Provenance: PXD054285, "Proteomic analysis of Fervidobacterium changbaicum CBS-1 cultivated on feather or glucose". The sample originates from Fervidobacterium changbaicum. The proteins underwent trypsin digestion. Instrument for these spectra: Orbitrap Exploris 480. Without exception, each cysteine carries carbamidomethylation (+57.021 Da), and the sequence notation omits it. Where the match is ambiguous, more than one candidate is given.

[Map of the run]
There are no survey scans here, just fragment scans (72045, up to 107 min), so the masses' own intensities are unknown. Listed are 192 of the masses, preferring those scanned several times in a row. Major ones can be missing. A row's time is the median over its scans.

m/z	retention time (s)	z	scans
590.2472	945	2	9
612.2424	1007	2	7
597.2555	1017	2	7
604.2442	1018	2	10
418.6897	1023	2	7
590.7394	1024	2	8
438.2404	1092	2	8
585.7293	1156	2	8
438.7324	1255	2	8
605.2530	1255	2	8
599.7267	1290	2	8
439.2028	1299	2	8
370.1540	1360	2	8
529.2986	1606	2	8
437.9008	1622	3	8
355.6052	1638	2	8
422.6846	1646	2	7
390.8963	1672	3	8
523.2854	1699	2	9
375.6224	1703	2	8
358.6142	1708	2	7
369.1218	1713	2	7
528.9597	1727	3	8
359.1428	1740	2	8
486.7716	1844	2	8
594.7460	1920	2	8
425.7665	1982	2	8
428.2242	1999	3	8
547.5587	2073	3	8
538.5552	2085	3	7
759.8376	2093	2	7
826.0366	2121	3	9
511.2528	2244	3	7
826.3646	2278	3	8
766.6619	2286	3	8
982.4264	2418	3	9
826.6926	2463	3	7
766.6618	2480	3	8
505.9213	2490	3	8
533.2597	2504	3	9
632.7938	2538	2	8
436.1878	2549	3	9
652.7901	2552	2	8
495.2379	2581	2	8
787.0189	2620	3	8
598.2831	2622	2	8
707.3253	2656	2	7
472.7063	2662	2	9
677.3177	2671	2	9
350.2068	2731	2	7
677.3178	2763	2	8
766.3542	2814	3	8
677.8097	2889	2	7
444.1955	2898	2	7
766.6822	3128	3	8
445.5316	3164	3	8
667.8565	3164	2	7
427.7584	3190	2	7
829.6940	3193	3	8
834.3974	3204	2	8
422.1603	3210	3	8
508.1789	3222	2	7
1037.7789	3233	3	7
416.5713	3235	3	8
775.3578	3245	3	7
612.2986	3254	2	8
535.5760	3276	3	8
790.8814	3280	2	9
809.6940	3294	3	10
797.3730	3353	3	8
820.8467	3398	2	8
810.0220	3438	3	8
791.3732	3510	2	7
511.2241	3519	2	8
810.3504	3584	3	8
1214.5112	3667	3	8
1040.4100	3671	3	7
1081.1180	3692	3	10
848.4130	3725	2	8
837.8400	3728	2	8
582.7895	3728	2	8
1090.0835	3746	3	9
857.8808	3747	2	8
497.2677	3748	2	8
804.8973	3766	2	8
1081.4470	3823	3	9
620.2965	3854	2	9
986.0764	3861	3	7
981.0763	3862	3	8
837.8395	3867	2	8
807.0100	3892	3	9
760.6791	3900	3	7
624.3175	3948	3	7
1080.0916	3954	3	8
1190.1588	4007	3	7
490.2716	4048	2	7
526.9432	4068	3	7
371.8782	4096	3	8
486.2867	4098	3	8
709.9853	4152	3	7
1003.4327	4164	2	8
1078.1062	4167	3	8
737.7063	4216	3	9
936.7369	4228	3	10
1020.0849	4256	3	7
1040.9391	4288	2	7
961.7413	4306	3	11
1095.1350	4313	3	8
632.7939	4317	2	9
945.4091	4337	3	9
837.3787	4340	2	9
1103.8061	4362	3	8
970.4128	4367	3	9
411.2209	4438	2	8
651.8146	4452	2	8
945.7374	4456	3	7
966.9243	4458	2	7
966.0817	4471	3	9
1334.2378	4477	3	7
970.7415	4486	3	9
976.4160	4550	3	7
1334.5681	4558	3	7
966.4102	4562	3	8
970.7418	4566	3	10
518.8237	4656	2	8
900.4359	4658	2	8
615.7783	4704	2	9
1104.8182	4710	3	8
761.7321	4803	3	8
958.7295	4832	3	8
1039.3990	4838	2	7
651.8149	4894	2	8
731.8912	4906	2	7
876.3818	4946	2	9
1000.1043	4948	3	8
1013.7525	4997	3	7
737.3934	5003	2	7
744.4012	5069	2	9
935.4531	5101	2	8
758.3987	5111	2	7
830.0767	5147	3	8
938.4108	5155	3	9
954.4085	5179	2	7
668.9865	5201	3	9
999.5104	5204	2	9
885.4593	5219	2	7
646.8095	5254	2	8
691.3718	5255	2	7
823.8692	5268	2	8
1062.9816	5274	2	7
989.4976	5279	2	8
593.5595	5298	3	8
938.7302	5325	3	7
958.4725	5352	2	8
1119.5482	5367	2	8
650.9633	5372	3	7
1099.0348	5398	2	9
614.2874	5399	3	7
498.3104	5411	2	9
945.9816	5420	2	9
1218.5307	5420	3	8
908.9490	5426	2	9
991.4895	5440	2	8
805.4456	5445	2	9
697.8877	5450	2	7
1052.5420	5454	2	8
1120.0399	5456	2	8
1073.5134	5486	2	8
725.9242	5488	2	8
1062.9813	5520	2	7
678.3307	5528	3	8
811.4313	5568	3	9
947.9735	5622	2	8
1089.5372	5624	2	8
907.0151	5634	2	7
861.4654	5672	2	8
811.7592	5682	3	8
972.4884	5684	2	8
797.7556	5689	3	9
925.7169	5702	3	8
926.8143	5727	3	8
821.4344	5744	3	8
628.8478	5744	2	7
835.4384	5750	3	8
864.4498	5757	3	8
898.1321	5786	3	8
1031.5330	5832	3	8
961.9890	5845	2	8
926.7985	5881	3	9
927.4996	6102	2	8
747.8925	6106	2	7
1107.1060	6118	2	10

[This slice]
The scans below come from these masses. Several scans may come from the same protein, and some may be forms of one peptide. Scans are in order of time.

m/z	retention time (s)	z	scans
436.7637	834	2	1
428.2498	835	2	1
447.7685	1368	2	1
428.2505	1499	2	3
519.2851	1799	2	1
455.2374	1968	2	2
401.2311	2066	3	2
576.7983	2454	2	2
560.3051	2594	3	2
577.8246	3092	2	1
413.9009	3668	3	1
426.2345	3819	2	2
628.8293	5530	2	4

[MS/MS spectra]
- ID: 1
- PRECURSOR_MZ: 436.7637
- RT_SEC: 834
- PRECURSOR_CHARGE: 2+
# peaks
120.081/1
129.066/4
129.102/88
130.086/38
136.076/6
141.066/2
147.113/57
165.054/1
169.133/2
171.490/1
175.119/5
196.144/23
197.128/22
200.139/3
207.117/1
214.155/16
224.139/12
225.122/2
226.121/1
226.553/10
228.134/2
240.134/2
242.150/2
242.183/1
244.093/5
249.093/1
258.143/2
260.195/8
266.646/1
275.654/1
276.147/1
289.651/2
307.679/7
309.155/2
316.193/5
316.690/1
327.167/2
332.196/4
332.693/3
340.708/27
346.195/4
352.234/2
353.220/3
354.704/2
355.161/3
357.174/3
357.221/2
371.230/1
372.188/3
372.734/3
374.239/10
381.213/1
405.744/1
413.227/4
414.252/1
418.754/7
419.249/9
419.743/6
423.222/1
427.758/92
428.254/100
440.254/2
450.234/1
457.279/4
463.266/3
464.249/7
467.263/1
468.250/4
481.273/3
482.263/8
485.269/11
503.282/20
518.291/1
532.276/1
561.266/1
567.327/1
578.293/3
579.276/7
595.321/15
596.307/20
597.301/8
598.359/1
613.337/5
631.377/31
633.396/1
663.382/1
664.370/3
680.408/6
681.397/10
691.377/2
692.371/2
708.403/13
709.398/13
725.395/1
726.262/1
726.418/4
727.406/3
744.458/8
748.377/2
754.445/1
Best candidate: QLKENIK, 95%
From: Aldo/keto reductase (CBS1_02535, A0ABX5QQV1)
Fragment assignments:
- 147.113: y1
- 260.195: y2
- 374.239: y3
- 503.282: y4
- 631.377: y5
- 316.193: y5++
- 744.458: y6
- 372.734: y6++
- 242.150: b2
- 726.418: b6
- 129.102: y1-H2O
- 130.086: y1-NH3
- 485.269: y4-H2O
- 307.679: y5-NH3++
- 224.139: b2-H2O
- 225.122: b2-NH3
- 352.234: b3-H2O
- 353.220: b3-NH3
- 481.273: b4-H2O
- 482.263: b4-NH3
- 595.321: b5-H2O
- 596.307: b5-NH3
- 708.403: b6-H2O
- 354.704: b6-H2O++
- 214.155: a2
- 427.758: parent-H2O++
- 428.254: parent-NH3++
- 200.139: internal-NI-CO
- 228.134: internal-NI
- 240.134: internal-KE-H2O
- 244.093: internal-EN
- 258.143: internal-KE
- 357.174: internal-ENI
- 371.230: internal-LKE
- 372.188: internal-KEN

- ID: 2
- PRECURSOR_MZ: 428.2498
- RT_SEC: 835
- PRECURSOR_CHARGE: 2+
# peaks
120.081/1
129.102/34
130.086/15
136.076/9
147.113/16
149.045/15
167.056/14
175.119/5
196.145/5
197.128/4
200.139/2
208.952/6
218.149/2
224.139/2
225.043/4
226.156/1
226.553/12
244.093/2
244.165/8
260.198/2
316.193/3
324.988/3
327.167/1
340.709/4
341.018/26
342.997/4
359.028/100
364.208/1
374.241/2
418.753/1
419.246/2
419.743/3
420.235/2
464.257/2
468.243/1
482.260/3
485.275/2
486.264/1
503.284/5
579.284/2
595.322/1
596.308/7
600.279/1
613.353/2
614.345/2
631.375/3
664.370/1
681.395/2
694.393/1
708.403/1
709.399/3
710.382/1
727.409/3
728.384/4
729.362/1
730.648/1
Compared with scan 1, the neutral mass is about 17.03 Da lighter. Shared peaks include scan 1's y1, y2, y3, y4, y5 and y5++. Shifted by that mass: that scan's b6 to 709.399.
Best candidate: [Gln->pyro-Glu]-QLKENIK, 95%
From: Aldo/keto reductase (CBS1_02535, A0ABX5QQV1)
Fragment assignments:
- 147.113: y1
- 260.198: y2
- 374.241: y3
- 503.284: y4
- 631.375: y5
- 316.193: y5++
- 482.260: b4
- 596.308: b5
- 709.399: b6
- 129.102: y1-H2O
- 130.086: y1-NH3
- 485.275: y4-H2O
- 486.264: y4-NH3
- 614.345: y5-NH3
- 464.257: b4-H2O
- 579.284: b5-NH3
- 197.128: a2
- 681.395: a6
- 419.246: parent-H2O++
- 419.743: parent-NH3++

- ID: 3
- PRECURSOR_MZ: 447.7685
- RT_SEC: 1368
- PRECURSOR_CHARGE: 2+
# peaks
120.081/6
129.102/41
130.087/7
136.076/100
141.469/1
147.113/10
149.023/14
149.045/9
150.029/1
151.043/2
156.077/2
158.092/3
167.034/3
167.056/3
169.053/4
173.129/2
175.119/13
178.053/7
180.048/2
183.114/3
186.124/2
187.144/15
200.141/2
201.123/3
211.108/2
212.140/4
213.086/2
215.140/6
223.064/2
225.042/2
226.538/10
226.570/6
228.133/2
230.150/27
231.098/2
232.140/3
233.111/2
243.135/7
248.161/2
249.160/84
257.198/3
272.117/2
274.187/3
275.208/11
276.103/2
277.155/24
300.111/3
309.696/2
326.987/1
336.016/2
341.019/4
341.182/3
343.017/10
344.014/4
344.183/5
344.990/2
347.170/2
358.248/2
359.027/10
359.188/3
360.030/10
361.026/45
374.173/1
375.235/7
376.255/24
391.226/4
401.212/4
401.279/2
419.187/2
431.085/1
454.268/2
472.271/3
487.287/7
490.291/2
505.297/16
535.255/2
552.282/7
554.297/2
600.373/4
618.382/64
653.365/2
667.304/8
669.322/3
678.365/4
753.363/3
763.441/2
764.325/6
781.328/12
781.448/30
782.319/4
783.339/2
Best candidate: LYELTKK, 35%; or LYLETKK, 20%; or something unlisted, 45%
These differ by one swap of neighbours.
From: Uncharacterized protein (CBS1_04935, A0AAE5XBP7), if the peptide is right
Fragment assignments, assuming the first:
- 147.113: y1
- 275.208: y2
- 376.255: y3
- 618.382: y5
- 309.696: y5++
- 781.448: y6
- 391.226: y6++
- 277.155: b2
- 129.102: y1-H2O
- 130.087: y1-NH3
- 257.198: y2-H2O
- 358.248: y3-H2O
- 600.373: y5-H2O
- 763.441: y6-H2O
- 249.160: a2
- 187.144: internal-LT-CO
- 212.140: internal-TK-H2O
- 215.140: internal-LT
- 230.150: internal-TK
- 243.135: internal-EL
- 344.183: internal-ELT
- 136.076: Y immonium

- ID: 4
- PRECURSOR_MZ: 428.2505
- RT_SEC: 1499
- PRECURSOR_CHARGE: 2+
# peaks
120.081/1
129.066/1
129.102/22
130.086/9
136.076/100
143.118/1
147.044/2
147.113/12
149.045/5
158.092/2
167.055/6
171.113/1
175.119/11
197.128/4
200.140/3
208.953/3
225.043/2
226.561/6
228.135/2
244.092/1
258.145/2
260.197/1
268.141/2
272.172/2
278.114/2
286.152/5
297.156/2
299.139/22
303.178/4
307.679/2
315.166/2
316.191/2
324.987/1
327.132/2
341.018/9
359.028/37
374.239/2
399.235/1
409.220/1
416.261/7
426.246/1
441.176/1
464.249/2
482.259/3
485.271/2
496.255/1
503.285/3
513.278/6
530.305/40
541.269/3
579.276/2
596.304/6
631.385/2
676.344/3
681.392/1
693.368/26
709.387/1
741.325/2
Same precursor as scan 2, but 11 min later. Shared peaks include scan 2's b5, b6, y1, y2, y3, y4, y5 and y5++.
Best candidate: [Gln->pyro-Glu]-QLKENIK, 85%; or something unlisted, 15%
From: Aldo/keto reductase (CBS1_02535, A0ABX5QQV1)
Fragment assignments:
- 147.113: y1
- 260.197: y2
- 374.239: y3
- 503.285: y4
- 631.385: y5
- 316.191: y5++
- 482.259: b4
- 596.304: b5
- 709.387: b6
- 129.102: y1-H2O
- 130.086: y1-NH3
- 485.271: y4-H2O
- 307.679: y5-NH3++
- 464.249: b4-H2O
- 579.276: b5-NH3
- 197.128: a2
- 681.392: a6

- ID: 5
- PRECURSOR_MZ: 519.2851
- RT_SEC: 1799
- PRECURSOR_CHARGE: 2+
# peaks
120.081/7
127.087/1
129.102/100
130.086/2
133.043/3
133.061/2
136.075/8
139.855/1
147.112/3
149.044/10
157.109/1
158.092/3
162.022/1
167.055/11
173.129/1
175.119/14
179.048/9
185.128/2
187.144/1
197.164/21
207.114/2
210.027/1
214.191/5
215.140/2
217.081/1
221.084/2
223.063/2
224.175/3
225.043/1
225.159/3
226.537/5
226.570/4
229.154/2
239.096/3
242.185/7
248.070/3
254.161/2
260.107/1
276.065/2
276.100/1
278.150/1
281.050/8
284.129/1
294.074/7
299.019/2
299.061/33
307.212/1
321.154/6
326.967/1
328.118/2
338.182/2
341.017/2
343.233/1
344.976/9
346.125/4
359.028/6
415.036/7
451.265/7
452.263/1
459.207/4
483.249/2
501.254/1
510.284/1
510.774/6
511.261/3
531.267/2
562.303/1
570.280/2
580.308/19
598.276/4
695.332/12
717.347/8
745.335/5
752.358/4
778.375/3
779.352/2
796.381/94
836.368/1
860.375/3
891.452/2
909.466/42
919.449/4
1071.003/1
Best candidate: KITDEIYR, 99%
From: Aldo/keto reductase (CBS1_02535, A0ABX5QQV1)
Fragment assignments:
- 175.119: y1
- 338.182: y2
- 451.265: y3
- 580.308: y4
- 695.332: y5
- 796.381: y6
- 909.466: y7
- 242.185: b2
- 343.233: b3
- 157.109: y1-H2O
- 158.092: y1-NH3
- 321.154: y2-NH3
- 778.375: y6-H2O
- 779.352: y6-NH3
- 891.452: y7-H2O
- 224.175: b2-H2O
- 225.159: b2-NH3
- 570.280: b5-NH3
- 214.191: a2
- 510.284: parent-H2O++
- 510.774: parent-NH3++
- 187.144: internal-IT-CO
- 215.140: internal-IT
- 217.081: internal-TD
- 346.125: internal-TDE
- 459.207: internal-ITDE
- 136.075: Y immonium

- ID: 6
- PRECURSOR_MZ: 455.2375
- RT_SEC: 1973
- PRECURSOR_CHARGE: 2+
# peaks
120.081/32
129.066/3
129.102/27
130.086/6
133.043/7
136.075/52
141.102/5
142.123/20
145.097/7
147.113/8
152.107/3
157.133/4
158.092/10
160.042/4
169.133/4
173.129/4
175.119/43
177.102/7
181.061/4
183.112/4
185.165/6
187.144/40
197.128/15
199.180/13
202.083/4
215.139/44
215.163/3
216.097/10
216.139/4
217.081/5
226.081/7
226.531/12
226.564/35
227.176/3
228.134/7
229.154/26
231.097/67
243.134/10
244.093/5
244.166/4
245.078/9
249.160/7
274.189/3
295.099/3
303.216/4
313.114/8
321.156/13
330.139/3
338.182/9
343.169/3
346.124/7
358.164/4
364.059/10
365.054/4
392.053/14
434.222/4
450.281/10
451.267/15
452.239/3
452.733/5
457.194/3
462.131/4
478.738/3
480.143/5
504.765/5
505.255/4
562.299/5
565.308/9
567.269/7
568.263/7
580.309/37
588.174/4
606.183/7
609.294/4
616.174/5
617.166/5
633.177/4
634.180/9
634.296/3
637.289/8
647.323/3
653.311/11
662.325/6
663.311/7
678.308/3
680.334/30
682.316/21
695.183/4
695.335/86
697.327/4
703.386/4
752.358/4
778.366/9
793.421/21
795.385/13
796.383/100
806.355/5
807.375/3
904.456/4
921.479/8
Against scan 5, this peptide measures about 128.10 Da lighter. The peaks in common include that scan's y1, y2, y3, y4, y5 and y6. Shifted by that mass: scan 5's b3 to 215.139 (b2 here).
Best candidate: ITDEIYR, 99%
From: Aldo/keto reductase (CBS1_02535, A0ABX5QQV1)
Fragment assignments:
- 175.119: y1
- 338.182: y2
- 451.267: y3
- 580.309: y4
- 695.335: y5
- 796.383: y6
- 215.139: b2
- 158.092: y1-NH3
- 321.156: y2-NH3
- 562.299: y4-H2O
- 678.308: y5-NH3
- 778.366: y6-H2O
- 197.128: b2-H2O
- 187.144: a2
- 217.081: internal-TD
- 243.134: internal-EI
- 245.078: internal-DE
- 346.124: internal-TDE
- 136.075: Y immonium
- 216.139: b2 M+1

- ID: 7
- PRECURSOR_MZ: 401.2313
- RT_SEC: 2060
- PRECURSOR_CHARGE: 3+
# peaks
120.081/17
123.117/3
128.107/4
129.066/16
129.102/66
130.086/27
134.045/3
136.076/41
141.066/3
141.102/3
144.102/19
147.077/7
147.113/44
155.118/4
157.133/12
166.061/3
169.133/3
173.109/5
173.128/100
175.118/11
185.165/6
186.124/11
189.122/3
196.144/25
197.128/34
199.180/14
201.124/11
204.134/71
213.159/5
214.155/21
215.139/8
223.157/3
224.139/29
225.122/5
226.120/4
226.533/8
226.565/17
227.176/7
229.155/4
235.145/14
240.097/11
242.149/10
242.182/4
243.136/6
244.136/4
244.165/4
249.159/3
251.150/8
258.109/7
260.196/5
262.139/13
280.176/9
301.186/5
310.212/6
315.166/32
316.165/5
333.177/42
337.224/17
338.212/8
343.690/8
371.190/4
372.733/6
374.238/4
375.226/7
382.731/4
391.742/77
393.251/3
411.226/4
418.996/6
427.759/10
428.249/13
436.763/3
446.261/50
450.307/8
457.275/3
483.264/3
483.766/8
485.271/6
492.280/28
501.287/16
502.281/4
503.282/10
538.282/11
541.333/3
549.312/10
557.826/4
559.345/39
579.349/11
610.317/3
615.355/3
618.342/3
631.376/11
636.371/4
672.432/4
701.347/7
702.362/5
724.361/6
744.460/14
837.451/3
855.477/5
Compared with scan 1, this peptide measures about 329.16 Da heavier. The peaks in common include that scan's y1, y2, y3, y4, y5, y6 and y6++.
Best candidate: SLEQLKENIK, 99%
From: Aldo/keto reductase (CBS1_02535, A0ABX5QQV1)
Fragment assignments:
- 147.113: y1
- 260.196: y2
- 374.238: y3
- 503.282: y4
- 631.376: y5
- 744.460: y6
- 372.733: y6++
- 436.763: y7++
- 501.287: y8++
- 557.826: y9++
- 201.124: b2
- 129.102: y1-H2O
- 130.086: y1-NH3
- 485.271: y4-H2O
- 427.759: y7-H2O++
- 428.249: y7-NH3++
- 492.280: y8-H2O++
- 549.312: y9-NH3++
- 173.128: a2
- 371.190: internal-LEQ

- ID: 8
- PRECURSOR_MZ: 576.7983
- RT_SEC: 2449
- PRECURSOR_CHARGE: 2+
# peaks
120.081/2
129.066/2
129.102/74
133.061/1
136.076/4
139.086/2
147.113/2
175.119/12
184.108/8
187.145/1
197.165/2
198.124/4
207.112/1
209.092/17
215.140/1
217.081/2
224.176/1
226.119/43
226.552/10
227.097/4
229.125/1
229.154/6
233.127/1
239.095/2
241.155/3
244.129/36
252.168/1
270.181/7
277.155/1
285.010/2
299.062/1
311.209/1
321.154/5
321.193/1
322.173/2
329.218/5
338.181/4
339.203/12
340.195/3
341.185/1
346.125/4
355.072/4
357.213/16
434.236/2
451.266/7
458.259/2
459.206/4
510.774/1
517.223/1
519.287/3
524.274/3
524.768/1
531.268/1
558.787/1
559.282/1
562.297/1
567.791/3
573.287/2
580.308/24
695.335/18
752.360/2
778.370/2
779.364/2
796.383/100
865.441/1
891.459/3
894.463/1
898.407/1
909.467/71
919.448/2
Relative to scan 5, the neutral mass is about 115.03 Da heavier. Shared peaks include that scan's y1, y2, y3, y4, y5, y6 and y7. Moved by the same mass: that scan's b2 to 357.213 (b3 here), b3 to 458.259 (b4 here).
Best candidate: DKITDEIYR, 99%
From: Aldo/keto reductase (CBS1_02535, A0ABX5QQV1)
Fragment assignments:
- 175.119: y1
- 338.181: y2
- 451.266: y3
- 580.308: y4
- 695.335: y5
- 796.383: y6
- 909.467: y7
- 519.287: y8++
- 244.129: b2
- 357.213: b3
- 458.259: b4
- 573.287: b5
- 321.154: y2-NH3
- 434.236: y3-NH3
- 562.297: y4-H2O
- 778.370: y6-H2O
- 891.459: y7-H2O
- 510.774: y8-NH3++
- 226.119: b2-H2O
- 339.203: b3-H2O
- 329.218: a3
- 567.791: parent-H2O++
- 187.145: internal-IT-CO
- 215.140: internal-IT
- 217.081: internal-TD
- 277.155: internal-IY
- 346.125: internal-TDE
- 459.206: internal-ITDE
- 136.076: Y immonium

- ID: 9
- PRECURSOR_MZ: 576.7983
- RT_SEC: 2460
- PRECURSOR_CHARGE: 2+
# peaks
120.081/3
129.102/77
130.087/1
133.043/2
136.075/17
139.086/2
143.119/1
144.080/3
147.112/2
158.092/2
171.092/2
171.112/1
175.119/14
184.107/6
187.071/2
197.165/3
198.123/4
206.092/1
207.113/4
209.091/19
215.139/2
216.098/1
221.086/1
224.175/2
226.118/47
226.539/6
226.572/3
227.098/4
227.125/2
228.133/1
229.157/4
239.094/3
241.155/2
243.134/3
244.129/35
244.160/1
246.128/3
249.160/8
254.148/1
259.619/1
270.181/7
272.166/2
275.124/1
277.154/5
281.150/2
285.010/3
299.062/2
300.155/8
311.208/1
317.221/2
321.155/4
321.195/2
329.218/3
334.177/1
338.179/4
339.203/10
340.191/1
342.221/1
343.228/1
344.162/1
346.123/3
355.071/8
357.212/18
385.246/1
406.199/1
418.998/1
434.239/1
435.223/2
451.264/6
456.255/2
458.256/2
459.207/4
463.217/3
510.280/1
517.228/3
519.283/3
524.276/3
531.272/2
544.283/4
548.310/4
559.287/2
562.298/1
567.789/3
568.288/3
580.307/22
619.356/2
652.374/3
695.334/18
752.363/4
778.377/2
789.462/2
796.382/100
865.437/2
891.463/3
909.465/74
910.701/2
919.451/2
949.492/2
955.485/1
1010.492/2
Same precursor as scan 8 and at about the same time. The peaks in common include that scan's y1, y2, y3, y4, y5, y6, y7 and y8++.
Best candidate: DKITDEIYR, 99%
From: Aldo/keto reductase (CBS1_02535, A0ABX5QQV1)
Fragment assignments:
- 175.119: y1
- 338.179: y2
- 451.264: y3
- 580.307: y4
- 695.334: y5
- 796.382: y6
- 909.465: y7
- 519.283: y8++
- 244.129: b2
- 357.212: b3
- 458.256: b4
- 158.092: y1-NH3
- 321.155: y2-NH3
- 434.239: y3-NH3
- 562.298: y4-H2O
- 778.377: y6-H2O
- 891.463: y7-H2O
- 510.280: y8-H2O++
- 226.118: b2-H2O
- 339.203: b3-H2O
- 329.218: a3
- 567.789: parent-H2O++
- 568.288: parent-NH3++
- 215.139: internal-IT
- 243.134: internal-EI
- 249.160: internal-IY-CO
- 277.154: internal-IY
- 346.123: internal-TDE
- 406.199: internal-EIY
- 459.207: internal-ITDE
- 136.075: Y immonium

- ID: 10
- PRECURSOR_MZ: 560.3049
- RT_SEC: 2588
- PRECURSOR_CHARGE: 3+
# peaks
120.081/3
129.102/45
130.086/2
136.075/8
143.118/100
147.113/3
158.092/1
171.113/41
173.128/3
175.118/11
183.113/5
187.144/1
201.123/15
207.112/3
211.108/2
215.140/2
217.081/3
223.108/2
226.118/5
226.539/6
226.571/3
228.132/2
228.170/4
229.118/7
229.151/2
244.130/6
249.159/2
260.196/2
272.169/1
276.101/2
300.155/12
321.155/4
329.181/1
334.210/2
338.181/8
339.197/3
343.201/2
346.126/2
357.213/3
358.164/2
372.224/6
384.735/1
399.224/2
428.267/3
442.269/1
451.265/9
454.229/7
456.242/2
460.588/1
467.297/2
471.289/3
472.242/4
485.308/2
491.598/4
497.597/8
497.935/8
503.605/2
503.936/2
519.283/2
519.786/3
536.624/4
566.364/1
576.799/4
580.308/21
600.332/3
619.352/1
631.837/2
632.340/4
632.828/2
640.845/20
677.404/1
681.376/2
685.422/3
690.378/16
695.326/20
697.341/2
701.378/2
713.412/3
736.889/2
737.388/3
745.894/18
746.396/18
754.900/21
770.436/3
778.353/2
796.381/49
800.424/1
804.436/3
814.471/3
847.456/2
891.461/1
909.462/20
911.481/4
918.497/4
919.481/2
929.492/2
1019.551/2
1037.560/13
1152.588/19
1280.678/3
Compared with scan 8, this peptide measures about 526.31 Da heavier. Recurring here: scan 8's y1, y2, y3, y4, y6, y7 and y8++. Shifted by that mass: scan 8's b2 to 770.436 (b7 here).
Best candidate: AVEVKDKITDEIYR, 99%
From: Aldo/keto reductase (CBS1_02535, A0ABX5QQV1)
Fragment assignments:
- 175.118: y1
- 338.181: y2
- 451.265: y3
- 580.308: y4
- 796.381: y6
- 909.462: y7
- 1037.560: y8
- 519.283: y8++
- 1152.588: y9
- 576.799: y9++
- 1280.678: y10
- 640.845: y10++
- 690.378: y11++
- 460.588: y11+++
- 754.900: y12++
- 503.605: y12+++
- 804.436: y13++
- 536.624: y13+++
- 171.113: b2
- 300.155: b3
- 399.224: b4
- 770.436: b7
- 442.269: b8++
- 158.092: y1-NH3
- 321.155: y2-NH3
- 891.461: y7-H2O
- 1019.551: y8-H2O
- 631.837: y10-H2O++
- 681.376: y11-H2O++
- 745.894: y12-H2O++
- 143.118: a2
- 187.144: internal-IT-CO
- 201.123: internal-VE-CO
- 211.108: internal-VE-H2O
- 215.140: internal-IT
- 217.081: internal-TD
- 228.170: internal-VK
- 229.118: internal-VE
- 244.130: internal-KD
- 346.126: internal-TDE
- 357.213: internal-EVK
- 372.224: internal-KDK
- 471.289: internal-VKDK
- 472.242: internal-EVKD
- 485.308: internal-KDKI
- 136.075: Y immonium
- 503.936: y12+++ M+1
- 746.396: y12-H2O++ M+1

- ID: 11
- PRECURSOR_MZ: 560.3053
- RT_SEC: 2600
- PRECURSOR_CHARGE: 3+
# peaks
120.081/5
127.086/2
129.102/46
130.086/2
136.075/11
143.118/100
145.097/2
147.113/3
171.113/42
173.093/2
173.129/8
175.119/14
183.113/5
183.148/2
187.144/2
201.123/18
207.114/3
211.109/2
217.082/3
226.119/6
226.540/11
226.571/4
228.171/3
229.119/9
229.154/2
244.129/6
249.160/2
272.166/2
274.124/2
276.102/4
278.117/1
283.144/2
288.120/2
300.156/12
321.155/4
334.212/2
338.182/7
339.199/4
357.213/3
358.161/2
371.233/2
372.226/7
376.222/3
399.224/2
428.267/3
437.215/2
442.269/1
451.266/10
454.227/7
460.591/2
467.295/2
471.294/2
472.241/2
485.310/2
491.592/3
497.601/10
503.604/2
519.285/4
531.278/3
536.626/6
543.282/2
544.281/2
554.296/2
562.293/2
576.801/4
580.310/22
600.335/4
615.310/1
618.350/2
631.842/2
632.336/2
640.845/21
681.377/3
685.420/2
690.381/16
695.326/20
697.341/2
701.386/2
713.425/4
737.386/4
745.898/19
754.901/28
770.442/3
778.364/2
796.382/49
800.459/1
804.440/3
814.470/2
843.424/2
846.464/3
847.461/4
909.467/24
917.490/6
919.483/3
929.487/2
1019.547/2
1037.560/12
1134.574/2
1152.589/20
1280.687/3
The same precursor as scan 10 and at about the same time. Shared peaks include that scan's y10, y10++, y11++, y11+++, y12++, y12+++, y13++ and y13+++.
Best candidate: AVEVKDKITDEIYR, 99%
From: Aldo/keto reductase (CBS1_02535, A0ABX5QQV1)
Fragment assignments:
- 175.119: y1
- 338.182: y2
- 451.266: y3
- 580.310: y4
- 796.382: y6
- 909.467: y7
- 1037.560: y8
- 519.285: y8++
- 1152.589: y9
- 576.801: y9++
- 1280.687: y10
- 640.845: y10++
- 690.381: y11++
- 460.591: y11+++
- 754.901: y12++
- 503.604: y12+++
- 804.440: y13++
- 536.626: y13+++
- 171.113: b2
- 300.156: b3
- 399.224: b4
- 770.442: b7
- 442.269: b8++
- 321.155: y2-NH3
- 562.293: y4-H2O
- 1019.547: y8-H2O
- 1134.574: y9-H2O
- 631.842: y10-H2O++
- 632.336: y10-NH3++
- 681.377: y11-H2O++
- 745.898: y12-H2O++
- 143.118: a2
- 554.296: parent-H2O+++
- 201.123: internal-VE-CO
- 211.109: internal-VE-H2O
- 217.082: internal-TD
- 228.171: internal-VK
- 229.119: internal-VE
- 244.129: internal-KD
- 357.213: internal-EVK
- 358.161: internal-DEI
- 372.226: internal-KDK
- 471.294: internal-VKDK
- 472.241: internal-EVKD
- 485.310: internal-KDKI
- 136.075: Y immonium

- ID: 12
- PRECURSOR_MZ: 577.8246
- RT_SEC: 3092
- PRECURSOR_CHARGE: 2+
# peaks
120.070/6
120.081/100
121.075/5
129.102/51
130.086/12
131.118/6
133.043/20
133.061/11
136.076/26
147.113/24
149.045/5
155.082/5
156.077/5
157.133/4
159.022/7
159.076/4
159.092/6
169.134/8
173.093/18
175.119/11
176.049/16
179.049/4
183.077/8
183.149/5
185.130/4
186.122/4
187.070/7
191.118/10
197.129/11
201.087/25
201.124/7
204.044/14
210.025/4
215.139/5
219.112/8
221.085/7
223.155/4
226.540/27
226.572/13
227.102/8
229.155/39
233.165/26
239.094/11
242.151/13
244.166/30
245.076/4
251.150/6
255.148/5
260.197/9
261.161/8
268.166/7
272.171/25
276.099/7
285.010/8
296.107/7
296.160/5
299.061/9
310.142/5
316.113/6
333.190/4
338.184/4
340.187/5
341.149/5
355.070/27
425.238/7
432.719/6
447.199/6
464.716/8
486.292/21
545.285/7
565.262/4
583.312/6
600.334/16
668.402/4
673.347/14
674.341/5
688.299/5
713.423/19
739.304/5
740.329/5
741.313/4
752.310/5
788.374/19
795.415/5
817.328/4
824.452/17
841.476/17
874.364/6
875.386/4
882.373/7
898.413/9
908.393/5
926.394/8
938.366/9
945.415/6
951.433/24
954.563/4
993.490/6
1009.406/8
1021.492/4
Best candidate: EAIQINPEIK, 99%
From: Glycosyl hydrolase (CBS1_00505, A0ABX5QUN1)
Fragment assignments:
- 147.113: y1
- 260.197: y2
- 486.292: y4
- 600.334: y5
- 713.423: y6
- 841.476: y7
- 954.563: y8
- 201.087: b2
- 129.102: y1-H2O
- 130.086: y1-NH3
- 583.312: y5-NH3
- 824.452: y7-NH3
- 183.077: b2-H2O
- 296.160: b3-H2O
- 173.093: a2

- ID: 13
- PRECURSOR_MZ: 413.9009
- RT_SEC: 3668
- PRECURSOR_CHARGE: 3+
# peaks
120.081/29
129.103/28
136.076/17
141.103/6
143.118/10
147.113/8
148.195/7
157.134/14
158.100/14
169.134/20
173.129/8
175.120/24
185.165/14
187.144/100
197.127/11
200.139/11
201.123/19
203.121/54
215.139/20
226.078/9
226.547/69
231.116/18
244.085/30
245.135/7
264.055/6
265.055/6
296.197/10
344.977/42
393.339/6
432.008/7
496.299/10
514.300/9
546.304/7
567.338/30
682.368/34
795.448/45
Best candidate: not identified

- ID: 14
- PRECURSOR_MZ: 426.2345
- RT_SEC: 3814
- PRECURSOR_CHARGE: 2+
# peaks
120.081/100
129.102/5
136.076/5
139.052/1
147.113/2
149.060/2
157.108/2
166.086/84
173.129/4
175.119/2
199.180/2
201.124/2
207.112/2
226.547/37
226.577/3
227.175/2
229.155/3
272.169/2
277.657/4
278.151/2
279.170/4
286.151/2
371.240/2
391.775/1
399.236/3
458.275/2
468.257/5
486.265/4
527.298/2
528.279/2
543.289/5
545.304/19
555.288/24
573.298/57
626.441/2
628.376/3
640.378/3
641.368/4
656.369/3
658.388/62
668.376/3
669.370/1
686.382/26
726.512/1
Best candidate: RELSSLF, 98%
From: Aldo/keto reductase (CBS1_02535, A0ABX5QQV1)
Fragment assignments:
- 166.086: y1
- 279.170: y2
- 286.151: b2
- 399.236: b3
- 486.265: b4
- 573.298: b5
- 686.382: b6
- 468.257: b4-H2O
- 555.288: b5-H2O
- 278.151: b5-H2O++
- 668.376: b6-H2O
- 371.240: a3
- 458.275: a4
- 545.304: a5
- 658.388: a6
- 173.129: internal-LS-CO
- 201.124: internal-LS
- 120.081: F immonium

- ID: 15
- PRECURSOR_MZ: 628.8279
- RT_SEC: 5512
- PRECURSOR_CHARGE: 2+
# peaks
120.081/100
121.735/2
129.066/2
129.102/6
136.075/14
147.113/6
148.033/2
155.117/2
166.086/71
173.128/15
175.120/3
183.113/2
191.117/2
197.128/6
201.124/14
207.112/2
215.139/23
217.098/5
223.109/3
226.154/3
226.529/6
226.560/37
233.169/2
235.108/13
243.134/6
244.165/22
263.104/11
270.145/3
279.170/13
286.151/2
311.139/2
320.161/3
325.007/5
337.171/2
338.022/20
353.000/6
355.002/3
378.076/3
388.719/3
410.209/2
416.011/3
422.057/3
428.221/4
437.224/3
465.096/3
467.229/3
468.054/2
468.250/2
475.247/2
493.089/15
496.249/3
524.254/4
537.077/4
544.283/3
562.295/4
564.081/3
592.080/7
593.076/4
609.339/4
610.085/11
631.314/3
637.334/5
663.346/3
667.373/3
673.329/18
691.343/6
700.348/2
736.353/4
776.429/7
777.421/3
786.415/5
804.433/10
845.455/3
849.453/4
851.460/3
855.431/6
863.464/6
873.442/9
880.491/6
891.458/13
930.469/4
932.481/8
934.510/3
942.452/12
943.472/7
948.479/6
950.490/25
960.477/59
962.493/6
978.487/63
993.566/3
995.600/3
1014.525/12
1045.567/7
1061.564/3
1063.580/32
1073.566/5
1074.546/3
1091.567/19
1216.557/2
Relative to scan 14, this peptide measures about 405.19 Da heavier. Recurring here: that scan's y1 and y2. Shifted by that mass: scan 14's b2 to 691.343 (b5 here), b3 to 804.433 (b6 here), b4 to 891.458 (b7 here), b5 to 978.487 (b8 here), b6 to 1091.567 (b9 here).
Best candidate: EIYRELSSLF, 99%
From: Aldo/keto reductase (CBS1_02535, A0ABX5QQV1)
Fragment assignments:
- 166.086: y1
- 279.170: y2
- 851.460: y7
- 1014.525: y8
- 243.134: b2
- 562.295: b4
- 691.343: b5
- 804.433: b6
- 891.458: b7
- 978.487: b8
- 1091.567: b9
- 544.283: b4-H2O
- 673.329: b5-H2O
- 337.171: b5-H2O++
- 786.415: b6-H2O
- 873.442: b7-H2O
- 437.224: b7-H2O++
- 960.477: b8-H2O
- 1073.566: b9-H2O
- 1074.546: b9-NH3
- 215.139: a2
- 663.346: a5
- 776.429: a6
- 863.464: a7
- 950.490: a8
- 1063.580: a9
- 173.128: internal-LS-CO
- 183.113: internal-LS-H2O
- 201.124: internal-LS
- 286.151: internal-RE
- 120.081: F immonium
- 136.075: Y immonium

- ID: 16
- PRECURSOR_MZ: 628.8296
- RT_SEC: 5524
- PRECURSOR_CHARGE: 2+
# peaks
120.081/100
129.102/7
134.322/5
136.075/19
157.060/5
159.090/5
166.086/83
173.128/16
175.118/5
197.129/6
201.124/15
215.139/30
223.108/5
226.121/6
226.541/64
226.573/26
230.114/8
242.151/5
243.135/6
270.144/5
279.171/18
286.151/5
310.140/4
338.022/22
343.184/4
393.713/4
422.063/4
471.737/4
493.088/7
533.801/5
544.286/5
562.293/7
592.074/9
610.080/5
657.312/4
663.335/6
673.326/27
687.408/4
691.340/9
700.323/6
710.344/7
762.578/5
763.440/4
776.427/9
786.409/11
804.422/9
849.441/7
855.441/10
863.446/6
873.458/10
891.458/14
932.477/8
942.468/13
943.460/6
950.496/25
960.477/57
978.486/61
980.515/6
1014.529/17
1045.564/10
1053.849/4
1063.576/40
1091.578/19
Same precursor as scan 15 and at about the same time. The peaks in common include scan 15's b5, b6, b7, b8, b9, y1, y2 and y8.
Best candidate: EIYRELSSLF, 99%
From: Aldo/keto reductase (CBS1_02535, A0ABX5QQV1)
Fragment assignments:
- 166.086: y1
- 279.171: y2
- 1014.529: y8
- 243.135: b2
- 562.293: b4
- 691.340: b5
- 804.422: b6
- 891.458: b7
- 978.486: b8
- 1091.578: b9
- 544.286: b4-H2O
- 673.326: b5-H2O
- 786.409: b6-H2O
- 393.713: b6-H2O++
- 873.458: b7-H2O
- 960.477: b8-H2O
- 215.139: a2
- 776.427: a6
- 950.496: a8
- 1063.576: a9
- 173.128: internal-LS-CO
- 201.124: internal-LS
- 286.151: internal-RE
- 120.081: F immonium
- 136.075: Y immonium

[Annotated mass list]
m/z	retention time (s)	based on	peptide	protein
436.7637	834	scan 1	QLKENIK	Aldo/keto reductase (A0ABX5QQV1)
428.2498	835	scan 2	[Gln->pyro-Glu]-QLKENIK	Aldo/keto reductase (A0ABX5QQV1)
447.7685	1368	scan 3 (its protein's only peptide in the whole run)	LYELTKK (only a guess)	Uncharacterized protein (A0AAE5XBP7), if the peptide is right (rests on one peptide)
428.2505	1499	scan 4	[Gln->pyro-Glu]-QLKENIK	Aldo/keto reductase (A0ABX5QQV1)
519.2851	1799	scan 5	KITDEIYR	Aldo/keto reductase (A0ABX5QQV1)
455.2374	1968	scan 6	ITDEIYR	Aldo/keto reductase (A0ABX5QQV1)
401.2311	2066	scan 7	SLEQLKENIK	Aldo/keto reductase (A0ABX5QQV1)
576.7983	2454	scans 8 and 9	DKITDEIYR	Aldo/keto reductase (A0ABX5QQV1)
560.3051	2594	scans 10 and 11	AVEVKDKITDEIYR	Aldo/keto reductase (A0ABX5QQV1)
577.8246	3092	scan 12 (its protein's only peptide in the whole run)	EAIQINPEIK	Glycosyl hydrolase (A0ABX5QUN1) (rests on one peptide)
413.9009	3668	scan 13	not assigned	-
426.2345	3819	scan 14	RELSSLF	Aldo/keto reductase (A0ABX5QQV1)
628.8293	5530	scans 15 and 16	EIYRELSSLF	Aldo/keto reductase (A0ABX5QQV1)

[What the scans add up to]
- Scans 1, 2, 4, 5, 6, 7, 8, 9, 10, 11, 14, 15 and 16: 8 peptides of Aldo/keto reductase (CBS1_02535, A0ABX5QQV1). These scans cover residues 288-317 of its 317 residues.